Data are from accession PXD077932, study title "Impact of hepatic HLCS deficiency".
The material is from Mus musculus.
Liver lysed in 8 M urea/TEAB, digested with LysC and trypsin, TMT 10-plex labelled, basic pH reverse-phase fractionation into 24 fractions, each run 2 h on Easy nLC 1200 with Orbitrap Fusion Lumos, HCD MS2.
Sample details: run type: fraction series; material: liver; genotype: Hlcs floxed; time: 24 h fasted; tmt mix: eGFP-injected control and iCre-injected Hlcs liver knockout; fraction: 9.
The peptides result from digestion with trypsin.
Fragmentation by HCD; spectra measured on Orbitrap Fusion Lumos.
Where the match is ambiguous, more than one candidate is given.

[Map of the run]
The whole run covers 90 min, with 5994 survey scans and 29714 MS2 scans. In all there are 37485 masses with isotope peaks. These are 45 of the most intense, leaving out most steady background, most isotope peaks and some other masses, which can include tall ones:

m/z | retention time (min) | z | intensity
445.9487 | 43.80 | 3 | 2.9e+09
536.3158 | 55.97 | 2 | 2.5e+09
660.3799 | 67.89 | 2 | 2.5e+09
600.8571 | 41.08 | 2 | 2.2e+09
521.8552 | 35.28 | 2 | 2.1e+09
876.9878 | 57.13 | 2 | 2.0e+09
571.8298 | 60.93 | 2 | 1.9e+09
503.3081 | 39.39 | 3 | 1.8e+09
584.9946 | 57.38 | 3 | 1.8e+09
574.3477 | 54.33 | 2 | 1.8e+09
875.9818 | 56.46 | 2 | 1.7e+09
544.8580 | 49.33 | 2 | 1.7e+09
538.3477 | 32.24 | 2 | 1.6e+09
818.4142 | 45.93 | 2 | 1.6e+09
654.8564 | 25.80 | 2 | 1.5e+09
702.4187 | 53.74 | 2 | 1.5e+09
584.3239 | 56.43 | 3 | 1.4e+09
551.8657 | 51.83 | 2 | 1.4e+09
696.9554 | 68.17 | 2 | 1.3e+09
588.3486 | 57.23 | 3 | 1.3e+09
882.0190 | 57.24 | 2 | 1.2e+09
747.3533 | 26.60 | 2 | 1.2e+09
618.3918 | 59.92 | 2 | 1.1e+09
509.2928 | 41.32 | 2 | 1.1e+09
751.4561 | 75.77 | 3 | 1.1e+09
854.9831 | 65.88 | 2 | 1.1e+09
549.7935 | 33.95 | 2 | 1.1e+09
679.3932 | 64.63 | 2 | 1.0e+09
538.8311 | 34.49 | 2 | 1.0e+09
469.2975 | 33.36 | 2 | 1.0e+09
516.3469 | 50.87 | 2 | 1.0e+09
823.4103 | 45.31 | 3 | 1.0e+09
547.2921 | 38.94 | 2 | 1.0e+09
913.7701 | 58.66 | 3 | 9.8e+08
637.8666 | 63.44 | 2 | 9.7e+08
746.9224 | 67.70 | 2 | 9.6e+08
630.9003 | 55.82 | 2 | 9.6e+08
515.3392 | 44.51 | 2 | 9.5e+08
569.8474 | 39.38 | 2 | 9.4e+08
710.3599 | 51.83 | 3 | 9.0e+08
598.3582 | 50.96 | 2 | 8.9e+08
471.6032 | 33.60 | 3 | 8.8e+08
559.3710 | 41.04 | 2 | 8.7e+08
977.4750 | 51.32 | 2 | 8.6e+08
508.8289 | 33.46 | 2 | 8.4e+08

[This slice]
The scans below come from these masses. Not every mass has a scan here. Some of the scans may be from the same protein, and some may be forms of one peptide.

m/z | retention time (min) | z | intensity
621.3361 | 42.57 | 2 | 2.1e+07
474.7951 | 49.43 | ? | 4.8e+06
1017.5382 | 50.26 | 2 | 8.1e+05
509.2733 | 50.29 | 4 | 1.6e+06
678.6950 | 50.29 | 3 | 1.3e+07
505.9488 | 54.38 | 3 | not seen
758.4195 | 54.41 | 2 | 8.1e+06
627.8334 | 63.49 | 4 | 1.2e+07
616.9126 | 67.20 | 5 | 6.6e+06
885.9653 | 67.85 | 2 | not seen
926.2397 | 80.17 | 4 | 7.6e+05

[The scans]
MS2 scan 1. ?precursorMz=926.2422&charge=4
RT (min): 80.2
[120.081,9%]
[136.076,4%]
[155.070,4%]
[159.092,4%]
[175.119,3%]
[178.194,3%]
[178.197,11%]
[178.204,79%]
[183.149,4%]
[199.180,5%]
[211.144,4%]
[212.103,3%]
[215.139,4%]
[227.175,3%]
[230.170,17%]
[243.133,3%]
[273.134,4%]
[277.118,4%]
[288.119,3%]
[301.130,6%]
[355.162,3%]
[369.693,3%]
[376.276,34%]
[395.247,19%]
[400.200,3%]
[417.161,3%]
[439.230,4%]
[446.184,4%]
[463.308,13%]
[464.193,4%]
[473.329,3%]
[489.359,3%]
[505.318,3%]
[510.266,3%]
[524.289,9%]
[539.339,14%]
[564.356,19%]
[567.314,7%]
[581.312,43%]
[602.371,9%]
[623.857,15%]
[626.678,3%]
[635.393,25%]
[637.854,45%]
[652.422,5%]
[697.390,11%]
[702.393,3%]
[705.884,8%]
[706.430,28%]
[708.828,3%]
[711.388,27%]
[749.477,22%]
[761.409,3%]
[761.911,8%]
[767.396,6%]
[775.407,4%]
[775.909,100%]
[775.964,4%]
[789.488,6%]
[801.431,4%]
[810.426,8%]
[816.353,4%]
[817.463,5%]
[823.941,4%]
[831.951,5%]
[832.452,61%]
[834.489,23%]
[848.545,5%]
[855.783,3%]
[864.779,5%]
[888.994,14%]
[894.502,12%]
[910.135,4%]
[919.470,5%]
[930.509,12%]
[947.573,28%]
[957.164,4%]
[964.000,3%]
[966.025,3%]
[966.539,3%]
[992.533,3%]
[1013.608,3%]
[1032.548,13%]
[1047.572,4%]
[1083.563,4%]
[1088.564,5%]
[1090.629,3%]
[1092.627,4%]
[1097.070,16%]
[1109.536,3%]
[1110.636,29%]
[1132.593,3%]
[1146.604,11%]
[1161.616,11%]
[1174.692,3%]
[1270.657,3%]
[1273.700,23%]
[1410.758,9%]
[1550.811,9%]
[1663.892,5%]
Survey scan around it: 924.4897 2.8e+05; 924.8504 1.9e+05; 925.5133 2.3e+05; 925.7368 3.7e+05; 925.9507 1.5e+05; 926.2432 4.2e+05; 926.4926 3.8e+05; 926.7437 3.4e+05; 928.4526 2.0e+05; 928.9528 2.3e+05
Top hit: (tmt)-K(tmt)SDEENLFEIITADEVHYYLQAATSK(tmt) - 0.99
Assigned peaks: 120.081 [immonium F], 136.076 [immonium Y], 199.180 [internal-II-CO], 215.139 [internal-IT], 227.175 [internal-II], 230.170 [tag ion], 243.133 [internal-EI], 273.134 [internal-HY-CO], 277.118 [internal-FE], 288.119 [internal-TAD], 301.130 [internal-HY], 376.276 [y(1)], 395.247 [b(3)++], 400.200 [internal-VHY], 417.161 [internal-TADE], 463.308 [y(2)], 464.193 [internal-HYY], 524.289 [b(5)++], 564.356 [y(3)], 581.312 [b(6)++], 635.393 [y(4)], 637.854 [b(7)++], 705.884 [y(10)++], 706.430 [y(5)], 711.388 [b(8)++], 767.396 [b(9)-NH3++], 775.909 [b(9)++], 789.488 [b(3)], 810.426 [b(17)+++], 817.463 [y(6)-NH3], 823.941 [b(10)-NH3++], 832.452 [b(10)++], 834.489 [y(6)], 864.779 [b(18)+++], 888.994 [b(11)++], 930.509 [b(12)-H2O++], 947.573 [y(7)], 966.025 [b(13)-H2O++], 1032.548 [b(14)++], 1047.572 [b(5)], 1088.564 [b(15)-NH3++], 1092.627 [y(8)-H2O], 1097.070 [b(15)++], 1110.636 [y(8)], 1132.593 [y(18)-NH3++], 1146.604 [b(16)++], 1161.616 [b(6)], 1273.700 [y(9)], 1410.758 [y(10)], 1550.811 [b(9)], 1663.892 [b(10)]

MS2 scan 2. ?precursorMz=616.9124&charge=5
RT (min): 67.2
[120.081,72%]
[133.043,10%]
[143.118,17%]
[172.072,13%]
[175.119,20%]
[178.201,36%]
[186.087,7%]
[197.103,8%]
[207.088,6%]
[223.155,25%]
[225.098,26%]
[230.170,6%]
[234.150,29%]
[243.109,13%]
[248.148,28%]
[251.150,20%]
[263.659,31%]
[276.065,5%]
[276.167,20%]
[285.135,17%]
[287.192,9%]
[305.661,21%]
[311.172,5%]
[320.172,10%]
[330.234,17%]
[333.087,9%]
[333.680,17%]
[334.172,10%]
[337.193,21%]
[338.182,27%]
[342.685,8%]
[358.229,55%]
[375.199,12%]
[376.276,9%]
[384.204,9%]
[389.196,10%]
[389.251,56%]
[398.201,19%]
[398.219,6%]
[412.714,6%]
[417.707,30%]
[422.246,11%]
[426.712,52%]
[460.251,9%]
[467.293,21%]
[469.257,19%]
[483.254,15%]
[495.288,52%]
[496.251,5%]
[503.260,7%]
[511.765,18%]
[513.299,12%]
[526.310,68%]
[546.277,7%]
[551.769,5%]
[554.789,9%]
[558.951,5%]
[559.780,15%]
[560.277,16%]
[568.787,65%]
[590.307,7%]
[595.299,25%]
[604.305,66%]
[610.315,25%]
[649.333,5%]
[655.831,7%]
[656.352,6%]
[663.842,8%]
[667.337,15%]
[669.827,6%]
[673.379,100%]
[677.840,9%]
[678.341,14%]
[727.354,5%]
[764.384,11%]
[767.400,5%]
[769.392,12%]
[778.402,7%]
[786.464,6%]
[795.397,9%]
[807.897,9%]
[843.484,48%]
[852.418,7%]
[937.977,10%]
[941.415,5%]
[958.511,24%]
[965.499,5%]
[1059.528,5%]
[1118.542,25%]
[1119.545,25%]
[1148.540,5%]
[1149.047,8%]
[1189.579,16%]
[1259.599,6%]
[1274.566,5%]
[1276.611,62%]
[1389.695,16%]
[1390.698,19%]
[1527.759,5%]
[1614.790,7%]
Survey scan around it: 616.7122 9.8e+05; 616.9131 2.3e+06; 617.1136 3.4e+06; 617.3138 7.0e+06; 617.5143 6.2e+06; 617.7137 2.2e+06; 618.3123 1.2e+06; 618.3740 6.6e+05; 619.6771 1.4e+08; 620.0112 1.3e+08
Top hit: (tmt)-GAHN(deam)GQGLGNAFLSHISAC(cam)DGIFHLTR - 0.99
Assigned peaks: 120.081 [immonium F], 133.043 [immonium C(cam)], 172.072 [internal-GN], 175.119 [y(1)], 186.087 [internal-GQ], 197.103 [internal-SH-CO], 207.088 [internal-SH-H2O], 223.155 [internal-HI-CO], 225.098 [internal-SH], 230.170 [tag ion], 243.109 [internal-GQG], 248.148 [b(3)++], 251.150 [internal-HI], 263.659 [y(4)++], 276.065 [internal-C(cam)D], 276.167 [y(2)], 285.135 [internal-FH], 287.192 [b(1)], 305.661 [b(4)++], 320.172 [y(8)+++], 330.234 [a(2)], 333.087 [internal-C(cam)DG], 334.172 [b(5)++], 337.193 [y(5)++], 338.182 [internal-LSH], 358.229 [b(2)], 389.196 [b(6)-H2O++], 389.251 [y(3)], 398.201 [b(6)++], 398.219 [internal-IFH], 417.707 [b(7)-H2O++], 422.246 [y(7)++], 426.712 [b(7)++], 467.293 [a(3)], 483.254 [b(8)++], 495.288 [b(3)], 511.765 [b(9)++], 526.310 [y(4)], 559.780 [y(9)++], 560.277 [b(10)-NH3++], 568.787 [b(10)++], 595.299 [y(10)++], 604.305 [b(11)++], 610.315 [b(4)], 656.352 [y(5)-NH3], 667.337 [b(5)], 673.379 [y(5)], 677.840 [b(12)++], 678.341 [b(12)++ isotope], 767.400 [a(6)], 769.392 [b(14)-NH3++], 786.464 [y(6)], 795.397 [b(6)], 843.484 [y(7)], 852.418 [b(7)], 937.977 [b(17)-NH3++], 958.511 [y(8)], 965.499 [b(8)], 1118.542 [y(9)], 1119.545 [y(9) isotope], 1189.579 [y(10)], 1276.611 [y(11)], 1389.695 [y(12)], 1390.698 [y(12) isotope]

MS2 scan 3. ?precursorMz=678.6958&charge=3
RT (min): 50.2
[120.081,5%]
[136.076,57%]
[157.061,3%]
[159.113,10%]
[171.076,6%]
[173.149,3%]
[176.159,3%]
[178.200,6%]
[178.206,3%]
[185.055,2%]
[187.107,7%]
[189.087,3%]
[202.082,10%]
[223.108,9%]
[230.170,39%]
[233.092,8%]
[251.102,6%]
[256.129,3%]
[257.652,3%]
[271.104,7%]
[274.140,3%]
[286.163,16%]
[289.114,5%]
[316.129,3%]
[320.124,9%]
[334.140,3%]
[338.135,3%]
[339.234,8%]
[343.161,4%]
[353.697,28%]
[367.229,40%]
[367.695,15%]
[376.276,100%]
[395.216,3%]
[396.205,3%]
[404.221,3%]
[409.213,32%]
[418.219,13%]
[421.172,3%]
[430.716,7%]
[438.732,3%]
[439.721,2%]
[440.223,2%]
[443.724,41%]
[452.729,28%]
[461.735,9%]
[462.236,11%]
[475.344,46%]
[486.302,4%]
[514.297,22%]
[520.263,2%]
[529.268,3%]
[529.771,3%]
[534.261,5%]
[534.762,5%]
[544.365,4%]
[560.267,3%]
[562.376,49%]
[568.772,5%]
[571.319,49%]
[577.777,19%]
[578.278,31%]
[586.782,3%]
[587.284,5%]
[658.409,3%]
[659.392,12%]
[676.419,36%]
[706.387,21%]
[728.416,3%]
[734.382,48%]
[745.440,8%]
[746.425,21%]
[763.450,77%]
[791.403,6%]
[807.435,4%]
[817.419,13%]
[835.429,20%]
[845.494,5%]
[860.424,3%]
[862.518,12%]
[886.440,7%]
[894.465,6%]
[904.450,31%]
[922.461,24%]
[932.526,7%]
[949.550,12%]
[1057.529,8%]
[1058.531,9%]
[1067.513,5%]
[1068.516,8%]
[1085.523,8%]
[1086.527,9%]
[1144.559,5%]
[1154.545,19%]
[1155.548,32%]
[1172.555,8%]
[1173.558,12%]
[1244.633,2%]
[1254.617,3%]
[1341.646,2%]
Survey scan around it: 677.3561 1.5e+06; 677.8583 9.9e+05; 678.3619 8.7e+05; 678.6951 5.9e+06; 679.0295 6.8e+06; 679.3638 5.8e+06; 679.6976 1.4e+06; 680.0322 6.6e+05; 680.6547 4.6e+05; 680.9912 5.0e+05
Top hit: (tmt)-HFGYTSYSVSNSVK(tmt) - 0.99
Assigned peaks: 120.081 [immonium F], 136.076 [immonium Y], 159.113 [internal-SV-CO], 171.076 [internal-TS-H2O], 187.107 [internal-SV], 189.087 [internal-TS], 202.082 [internal-SN], 223.108 [internal-SY-CO], 230.170 [tag ion], 233.092 [internal-SY-H2O], 251.102 [internal-SY], 256.129 [internal-SVS-H2O], 257.652 [b(2)++], 271.104 [internal-SNS-H2O], 274.140 [internal-SVS], 286.163 [b(3)++], 289.114 [internal-SNS], 320.124 [internal-SYS-H2O], 338.135 [internal-SYS], 339.234 [a(1)], 367.229 [b(1)], 367.695 [b(4)++], 376.276 [y(1)], 409.213 [b(5)-H2O++], 418.219 [b(5)++], 452.729 [b(6)-H2O++], 461.735 [b(6)++], 475.344 [y(2)], 486.302 [a(2)], 514.297 [b(2)], 534.261 [b(7)-H2O++], 534.762 [b(7)-H2O++ isotope], 544.365 [y(3)-H2O], 562.376 [y(3)], 571.319 [b(3)], 577.777 [b(8)-H2O++], 586.782 [b(8)++], 658.409 [y(4)-H2O], 659.392 [y(4)-NH3], 676.419 [y(4)], 706.387 [a(4)], 734.382 [b(4)], 745.440 [y(5)-H2O], 746.425 [y(5)-NH3], 763.450 [y(5)], 807.435 [a(5)], 817.419 [b(5)-H2O], 835.429 [b(5)], 845.494 [y(6)-NH3], 862.518 [y(6)], 894.465 [a(6)], 904.450 [b(6)-H2O], 922.461 [b(6)], 932.526 [y(7)-NH3], 949.550 [y(7)], 1057.529 [a(7)], 1058.531 [a(7) isotope], 1067.513 [b(7)-H2O], 1085.523 [b(7)], 1086.527 [b(7) isotope], 1144.559 [a(8)], 1154.545 [b(8)-H2O], 1172.555 [b(8)]

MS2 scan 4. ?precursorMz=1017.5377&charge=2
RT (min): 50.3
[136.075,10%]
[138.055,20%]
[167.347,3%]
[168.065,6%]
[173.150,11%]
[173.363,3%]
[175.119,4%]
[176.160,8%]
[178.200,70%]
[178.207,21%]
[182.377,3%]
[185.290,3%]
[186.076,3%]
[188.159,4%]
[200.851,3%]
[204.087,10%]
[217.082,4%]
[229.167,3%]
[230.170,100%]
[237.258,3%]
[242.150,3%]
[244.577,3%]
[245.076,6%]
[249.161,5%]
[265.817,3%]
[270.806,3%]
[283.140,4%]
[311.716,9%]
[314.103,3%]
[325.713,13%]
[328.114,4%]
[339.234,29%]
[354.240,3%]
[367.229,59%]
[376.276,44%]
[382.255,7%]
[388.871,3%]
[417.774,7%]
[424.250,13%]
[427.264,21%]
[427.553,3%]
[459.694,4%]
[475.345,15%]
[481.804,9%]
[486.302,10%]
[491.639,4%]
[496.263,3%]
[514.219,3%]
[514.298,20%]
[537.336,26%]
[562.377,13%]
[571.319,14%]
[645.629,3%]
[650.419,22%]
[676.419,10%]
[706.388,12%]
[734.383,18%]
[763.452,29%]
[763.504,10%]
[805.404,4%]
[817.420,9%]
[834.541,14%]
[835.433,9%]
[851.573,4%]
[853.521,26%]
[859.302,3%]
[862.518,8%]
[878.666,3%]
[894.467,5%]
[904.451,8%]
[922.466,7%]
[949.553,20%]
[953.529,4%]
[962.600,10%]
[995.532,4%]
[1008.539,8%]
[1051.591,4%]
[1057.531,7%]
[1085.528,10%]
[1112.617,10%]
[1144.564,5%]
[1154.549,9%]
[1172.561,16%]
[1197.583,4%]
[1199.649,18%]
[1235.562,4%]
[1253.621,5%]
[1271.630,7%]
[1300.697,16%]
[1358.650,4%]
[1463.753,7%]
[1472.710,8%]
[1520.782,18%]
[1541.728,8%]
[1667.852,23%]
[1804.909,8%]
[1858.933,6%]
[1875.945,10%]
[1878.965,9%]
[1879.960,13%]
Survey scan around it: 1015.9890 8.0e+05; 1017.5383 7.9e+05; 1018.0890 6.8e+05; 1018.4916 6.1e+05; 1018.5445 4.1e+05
The same neutral mass as scan 3, at another charge and at about the same time. The peaks in common include that scan's b(8), y(1), y(2), y(3), y(4), y(5), y(6) and y(7).
Top hit: (tmt)-HFGYTSYSVSNSVK(tmt) - 0.99
Assigned peaks: 136.075 [immonium Y], 230.170 [tag ion], 339.234 [a(1)], 367.229 [b(1)], 376.276 [y(1)], 475.345 [y(2)], 486.302 [a(2)], 514.298 [b(2)], 562.377 [y(3)], 571.319 [b(3)], 676.419 [y(4)], 706.388 [a(4)], 734.383 [b(4)], 763.452 [y(5)], 817.420 [b(5)-H2O], 835.433 [b(5)], 862.518 [y(6)], 894.467 [a(6)], 904.451 [b(6)-H2O], 922.466 [b(6)], 949.553 [y(7)], 1008.539 [prec-H2O++], 1057.531 [a(7)], 1085.528 [b(7)], 1112.617 [y(8)], 1144.564 [a(8)], 1154.549 [b(8)-H2O], 1172.561 [b(8)], 1199.649 [y(9)], 1253.621 [b(9)-H2O], 1271.630 [b(9)], 1300.697 [y(10)], 1358.650 [b(10)], 1463.753 [y(11)], 1472.710 [b(11)], 1520.782 [y(12)], 1541.728 [b(12)-H2O], 1667.852 [y(13)]

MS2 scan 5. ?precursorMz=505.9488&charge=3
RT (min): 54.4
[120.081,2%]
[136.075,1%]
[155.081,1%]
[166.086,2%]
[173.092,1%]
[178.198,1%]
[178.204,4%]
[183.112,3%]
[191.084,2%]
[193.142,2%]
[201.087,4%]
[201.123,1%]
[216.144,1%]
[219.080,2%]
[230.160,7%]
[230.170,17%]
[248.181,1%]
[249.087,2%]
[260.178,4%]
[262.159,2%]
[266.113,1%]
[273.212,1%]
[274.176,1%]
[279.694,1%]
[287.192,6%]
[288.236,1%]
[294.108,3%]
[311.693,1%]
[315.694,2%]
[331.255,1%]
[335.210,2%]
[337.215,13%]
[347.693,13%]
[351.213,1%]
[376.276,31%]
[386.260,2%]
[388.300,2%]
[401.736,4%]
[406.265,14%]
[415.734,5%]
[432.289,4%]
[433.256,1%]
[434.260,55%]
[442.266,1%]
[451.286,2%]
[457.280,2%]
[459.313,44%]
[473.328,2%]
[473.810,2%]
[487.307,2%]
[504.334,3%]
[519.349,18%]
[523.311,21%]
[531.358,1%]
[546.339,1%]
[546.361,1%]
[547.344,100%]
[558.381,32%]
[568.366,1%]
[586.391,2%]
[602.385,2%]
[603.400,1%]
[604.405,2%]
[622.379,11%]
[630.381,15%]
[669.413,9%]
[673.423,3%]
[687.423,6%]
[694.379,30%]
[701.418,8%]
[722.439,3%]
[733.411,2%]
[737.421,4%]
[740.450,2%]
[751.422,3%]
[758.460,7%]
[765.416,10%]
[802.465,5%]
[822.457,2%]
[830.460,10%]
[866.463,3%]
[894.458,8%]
Top hit: (tmt)-GFIM(ox)AEVM(ox)K(tmt) - 0.99
Assigned peaks: 120.081 [immonium F], 173.092 [internal-AE-CO], 191.084 [internal-M(ox)A-CO], 201.087 [internal-AE], 219.080 [internal-M(ox)A], 230.160 [y(2)-CH4SO++], 230.170 [tag ion], 262.159 [y(2)++], 279.694 [y(3)-CH4SO++], 287.192 [b(1)], 311.693 [y(3)++], 376.276 [y(1)], 406.265 [a(2)], 434.260 [b(2)], 459.313 [y(2)-CH4SO], 519.349 [a(3)], 523.311 [y(2)], 547.344 [b(3)], 558.381 [y(3)-CH4SO], 622.379 [y(3)], 630.381 [b(4)-CH4SO], 687.423 [y(4)-CH4SO], 694.379 [b(4)], 701.418 [b(5)-CH4SO], 733.411 [y(4)-H2O], 737.421 [a(5)], 751.422 [y(4)], 758.460 [y(5)-CH4SO], 765.416 [b(5)], 822.457 [y(5)], 830.460 [b(6)-CH4SO], 866.463 [a(6)], 894.458 [b(6)]

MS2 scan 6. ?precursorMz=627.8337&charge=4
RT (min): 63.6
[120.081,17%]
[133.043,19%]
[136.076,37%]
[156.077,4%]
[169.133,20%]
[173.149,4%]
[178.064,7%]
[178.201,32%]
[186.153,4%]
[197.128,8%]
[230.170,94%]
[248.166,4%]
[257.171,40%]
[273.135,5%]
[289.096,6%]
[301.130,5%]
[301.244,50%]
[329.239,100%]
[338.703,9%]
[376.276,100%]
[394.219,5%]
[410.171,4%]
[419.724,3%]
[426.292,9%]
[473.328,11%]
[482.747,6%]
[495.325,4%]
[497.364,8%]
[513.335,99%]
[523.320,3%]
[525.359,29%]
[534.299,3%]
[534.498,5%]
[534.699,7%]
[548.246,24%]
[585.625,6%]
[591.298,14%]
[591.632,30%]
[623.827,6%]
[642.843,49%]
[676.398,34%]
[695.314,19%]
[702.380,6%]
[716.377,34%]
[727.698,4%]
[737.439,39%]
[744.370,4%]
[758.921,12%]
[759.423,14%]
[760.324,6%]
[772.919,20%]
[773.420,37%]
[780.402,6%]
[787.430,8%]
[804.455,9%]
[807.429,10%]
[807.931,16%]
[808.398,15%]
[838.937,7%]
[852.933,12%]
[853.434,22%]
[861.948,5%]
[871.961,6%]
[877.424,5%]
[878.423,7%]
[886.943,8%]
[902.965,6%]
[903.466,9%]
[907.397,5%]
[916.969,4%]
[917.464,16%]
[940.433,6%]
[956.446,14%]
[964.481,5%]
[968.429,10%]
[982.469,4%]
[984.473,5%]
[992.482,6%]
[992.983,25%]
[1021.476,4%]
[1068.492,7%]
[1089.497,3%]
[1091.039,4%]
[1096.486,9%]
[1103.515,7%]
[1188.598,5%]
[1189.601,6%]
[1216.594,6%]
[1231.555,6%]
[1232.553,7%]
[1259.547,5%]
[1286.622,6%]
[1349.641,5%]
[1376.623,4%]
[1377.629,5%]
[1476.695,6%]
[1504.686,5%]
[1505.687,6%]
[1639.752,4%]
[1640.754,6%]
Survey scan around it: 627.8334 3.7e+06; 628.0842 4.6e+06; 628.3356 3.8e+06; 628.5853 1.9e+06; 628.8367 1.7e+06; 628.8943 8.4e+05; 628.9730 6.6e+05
Top hit: (tmt)-VPVPDERFDFLC(cam)QYHK(tmt) - 0.99
Assigned peaks: 120.081 [immonium F], 133.043 [immonium C(cam)], 136.076 [immonium Y], 169.133 [internal-PV-CO], 197.128 [internal-PV], 230.170 [tag ion], 257.171 [y(2)++], 273.135 [internal-YH-CO], 289.096 [internal-C(cam)Q], 301.130 [internal-YH], 301.244 [a(1)], 329.239 [b(1)], 338.703 [y(3)++], 376.276 [y(1)], 394.219 [y(4)-NH3++], 410.171 [internal-FDF], 426.292 [b(2)], 482.747 [y(5)++], 495.325 [y(2)-H2O], 497.364 [a(3)], 513.335 [y(2)], 525.359 [b(3)], 548.246 [internal-DERF], 591.298 [y(11)+++], 642.843 [b(9)++], 676.398 [y(3)], 716.377 [b(10)++], 737.439 [b(5)], 760.324 [internal-PDERFD], 772.919 [b(11)++], 773.420 [b(11)++ isotope], 787.430 [y(4)-NH3], 804.455 [y(4)], 852.933 [b(12)++], 853.434 [b(12)++ isotope], 916.969 [b(13)++], 964.481 [y(5)], 992.482 [y(13)++]

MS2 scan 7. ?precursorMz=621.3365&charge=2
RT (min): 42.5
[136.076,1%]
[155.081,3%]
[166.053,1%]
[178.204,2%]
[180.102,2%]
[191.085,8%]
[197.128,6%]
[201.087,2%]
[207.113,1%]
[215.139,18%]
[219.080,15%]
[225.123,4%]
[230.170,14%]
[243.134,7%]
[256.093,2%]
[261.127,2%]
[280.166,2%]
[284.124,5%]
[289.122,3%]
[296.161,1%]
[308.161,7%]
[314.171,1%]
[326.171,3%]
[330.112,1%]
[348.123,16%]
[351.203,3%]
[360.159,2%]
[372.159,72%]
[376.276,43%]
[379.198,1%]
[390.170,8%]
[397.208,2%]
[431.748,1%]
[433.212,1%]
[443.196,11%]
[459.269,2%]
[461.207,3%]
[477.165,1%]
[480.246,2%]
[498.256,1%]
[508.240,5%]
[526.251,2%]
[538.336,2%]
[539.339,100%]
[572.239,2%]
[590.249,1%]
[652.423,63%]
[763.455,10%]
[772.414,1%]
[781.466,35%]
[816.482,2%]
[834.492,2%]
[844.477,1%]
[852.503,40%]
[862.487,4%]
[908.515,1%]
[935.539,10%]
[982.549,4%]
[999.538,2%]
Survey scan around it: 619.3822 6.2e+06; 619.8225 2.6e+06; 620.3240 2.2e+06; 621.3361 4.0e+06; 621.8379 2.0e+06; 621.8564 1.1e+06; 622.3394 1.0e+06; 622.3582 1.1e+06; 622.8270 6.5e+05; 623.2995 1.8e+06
Top hit: EIM(ox)AEIYK(tmt) - 0.99
Assigned peaks: 136.076 [immonium Y], 191.085 [internal-M(ox)A-CO], 201.087 [internal-AE], 215.139 [a(2)], 219.080 [internal-M(ox)A], 225.123 [b(2)-H2O], 230.170 [tag ion], 243.134 [b(2)], 261.127 [internal-IM(ox)], 296.161 [internal-AEI-H2O], 314.171 [internal-AEI], 326.171 [b(3)-CH4SO], 330.112 [internal-M(ox)AE-H2O], 348.123 [internal-M(ox)AE], 372.159 [b(3)-H2O], 376.276 [y(1)], 390.170 [b(3)], 397.208 [b(4)-CH4SO], 433.212 [a(4)], 443.196 [b(4)-H2O], 461.207 [b(4)], 526.251 [b(5)-CH4SO], 539.339 [y(2)], 572.239 [b(5)-H2O], 590.249 [b(5)], 652.423 [y(3)], 763.455 [y(4)-H2O], 781.466 [y(4)], 834.492 [y(5)-H2O], 852.503 [y(5)], 935.539 [y(6)-CH4SO], 999.538 [y(6)]

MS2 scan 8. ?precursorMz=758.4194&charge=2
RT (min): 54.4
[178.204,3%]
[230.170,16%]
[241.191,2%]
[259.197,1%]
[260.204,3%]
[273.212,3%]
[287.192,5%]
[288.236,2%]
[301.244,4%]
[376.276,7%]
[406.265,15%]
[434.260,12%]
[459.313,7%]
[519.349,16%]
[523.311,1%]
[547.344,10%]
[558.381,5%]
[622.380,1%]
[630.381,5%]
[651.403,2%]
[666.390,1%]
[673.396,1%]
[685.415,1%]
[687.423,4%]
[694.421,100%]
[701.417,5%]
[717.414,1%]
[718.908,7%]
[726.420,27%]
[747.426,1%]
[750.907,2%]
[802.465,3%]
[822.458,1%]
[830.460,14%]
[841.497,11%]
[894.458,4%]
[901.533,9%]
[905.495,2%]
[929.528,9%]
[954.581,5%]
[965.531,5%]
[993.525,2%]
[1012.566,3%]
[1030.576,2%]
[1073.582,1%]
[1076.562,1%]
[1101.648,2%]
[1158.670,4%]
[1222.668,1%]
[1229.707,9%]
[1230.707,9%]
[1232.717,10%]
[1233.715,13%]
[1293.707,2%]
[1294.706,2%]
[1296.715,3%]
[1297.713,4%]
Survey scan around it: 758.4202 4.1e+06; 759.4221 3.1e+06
The same neutral mass as scan 5, at another charge and at about the same time. The peaks in common include scan 5's b(1), b(2), b(3), b(6), y(1), y(2), y(3) and y(5).
Top hit: (tmt)-GFIM(ox)AEVM(ox)K(tmt) - 0.99
Assigned peaks: 230.170 [tag ion], 259.197 [a(1)], 287.192 [b(1)], 376.276 [y(1)], 406.265 [a(2)], 434.260 [b(2)], 459.313 [y(2)-CH4SO], 519.349 [a(3)], 523.311 [y(2)], 547.344 [b(3)], 558.381 [y(3)-CH4SO], 622.380 [y(3)], 630.381 [b(4)-CH4SO], 687.423 [y(4)-CH4SO], 701.417 [b(5)-CH4SO], 726.420 [prec-CH4SO++], 822.458 [y(5)], 830.460 [b(6)-CH4SO], 894.458 [b(6)], 905.495 [y(6)-CH4SO], 929.528 [b(7)-CH4SO], 965.531 [a(7)], 993.525 [b(7)], 1076.562 [b(8)-CH4SO]

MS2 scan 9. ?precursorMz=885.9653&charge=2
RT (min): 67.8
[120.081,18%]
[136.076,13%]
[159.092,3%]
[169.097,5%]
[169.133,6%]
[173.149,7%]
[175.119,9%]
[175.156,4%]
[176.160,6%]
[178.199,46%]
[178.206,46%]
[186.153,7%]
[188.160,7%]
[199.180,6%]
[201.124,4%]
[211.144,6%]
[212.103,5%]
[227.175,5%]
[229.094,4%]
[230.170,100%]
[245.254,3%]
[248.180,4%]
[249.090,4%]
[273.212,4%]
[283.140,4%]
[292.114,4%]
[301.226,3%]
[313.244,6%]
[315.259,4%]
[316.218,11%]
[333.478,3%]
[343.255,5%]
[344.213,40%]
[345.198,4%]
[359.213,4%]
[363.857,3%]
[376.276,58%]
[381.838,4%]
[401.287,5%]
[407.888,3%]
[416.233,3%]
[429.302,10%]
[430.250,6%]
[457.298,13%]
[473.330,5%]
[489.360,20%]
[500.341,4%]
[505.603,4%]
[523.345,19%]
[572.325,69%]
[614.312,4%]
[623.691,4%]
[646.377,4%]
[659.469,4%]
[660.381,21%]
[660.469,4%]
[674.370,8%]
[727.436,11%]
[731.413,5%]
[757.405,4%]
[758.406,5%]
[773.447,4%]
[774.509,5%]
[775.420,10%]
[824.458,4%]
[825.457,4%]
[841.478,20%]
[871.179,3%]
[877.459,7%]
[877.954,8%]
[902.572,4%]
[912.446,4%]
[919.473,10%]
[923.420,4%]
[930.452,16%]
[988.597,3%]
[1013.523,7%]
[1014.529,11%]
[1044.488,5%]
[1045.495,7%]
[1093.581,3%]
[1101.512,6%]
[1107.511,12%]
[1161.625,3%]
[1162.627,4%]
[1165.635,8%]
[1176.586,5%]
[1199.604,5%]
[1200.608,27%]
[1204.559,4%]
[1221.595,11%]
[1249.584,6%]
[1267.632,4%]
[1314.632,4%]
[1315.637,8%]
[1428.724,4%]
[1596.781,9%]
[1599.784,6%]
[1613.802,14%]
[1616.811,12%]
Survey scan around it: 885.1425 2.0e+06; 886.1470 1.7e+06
Top hit: (tmt)-NLDWGDNGFFK(tmt) - 0.99
Assigned peaks: 120.081 [immonium F], 159.092 [immonium W], 230.170 [tag ion], 316.218 [a(1)], 344.213 [b(1)], 376.276 [y(1)], 429.302 [a(2)], 457.298 [b(2)], 523.345 [y(2)], 572.325 [b(3)], 727.436 [y(4)], 758.406 [b(4)], 824.458 [y(5)-NH3], 825.457 [y(5)-NH3 isotope], 841.478 [y(5)], 877.459 [prec-NH3++], 877.954 [prec-NH3++ isotope], 912.446 [b(6)-H2O], 930.452 [b(6)], 1013.523 [y(7)], 1044.488 [b(7)], 1045.495 [b(7) isotope], 1101.512 [b(8)], 1199.604 [y(8)], 1314.632 [y(9)]

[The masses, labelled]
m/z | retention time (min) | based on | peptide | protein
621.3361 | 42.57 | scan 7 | EIM(ox)AEIYK(tmt) | Ctsb
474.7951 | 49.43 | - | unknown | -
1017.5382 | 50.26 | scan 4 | (tmt)-HFGYTSYSVSNSVK(tmt) | Ctsb
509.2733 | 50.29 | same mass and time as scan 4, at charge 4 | (tmt)-HFGYTSYSVSNSVK(tmt) | Ctsb
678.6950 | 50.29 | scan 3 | (tmt)-HFGYTSYSVSNSVK(tmt) | Ctsb
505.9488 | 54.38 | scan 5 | (tmt)-GFIM(ox)AEVM(ox)K(tmt) | Ola1
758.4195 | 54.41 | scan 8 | (tmt)-GFIM(ox)AEVM(ox)K(tmt) | Ola1
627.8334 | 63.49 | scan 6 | (tmt)-VPVPDERFDFLC(cam)QYHK(tmt) | Ola1
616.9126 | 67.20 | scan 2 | (tmt)-GAHN(deam)GQGLGNAFLSHISAC(cam)DGIFHLTR | Ola1
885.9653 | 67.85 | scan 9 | (tmt)-NLDWGDNGFFK(tmt) | Ctsb
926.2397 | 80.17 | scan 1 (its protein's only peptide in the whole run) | (tmt)-K(tmt)SDEENLFEIITADEVHYYLQAATSK(tmt) | Plek (rests on one peptide)

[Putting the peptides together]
- Scans 2, 5, 6 and 8: 3 peptides of Obg-like ATPase 1 (Ola1, Q9CZ30). These scans cover residues 64-79, 99-125 and 341-349 of its 396 residues.
- Scans 3, 4, 7 and 9: 3 peptides of Cathepsin B (Ctsb, P10605). These scans cover residues 224-245 and 301-311 of its 339 residues.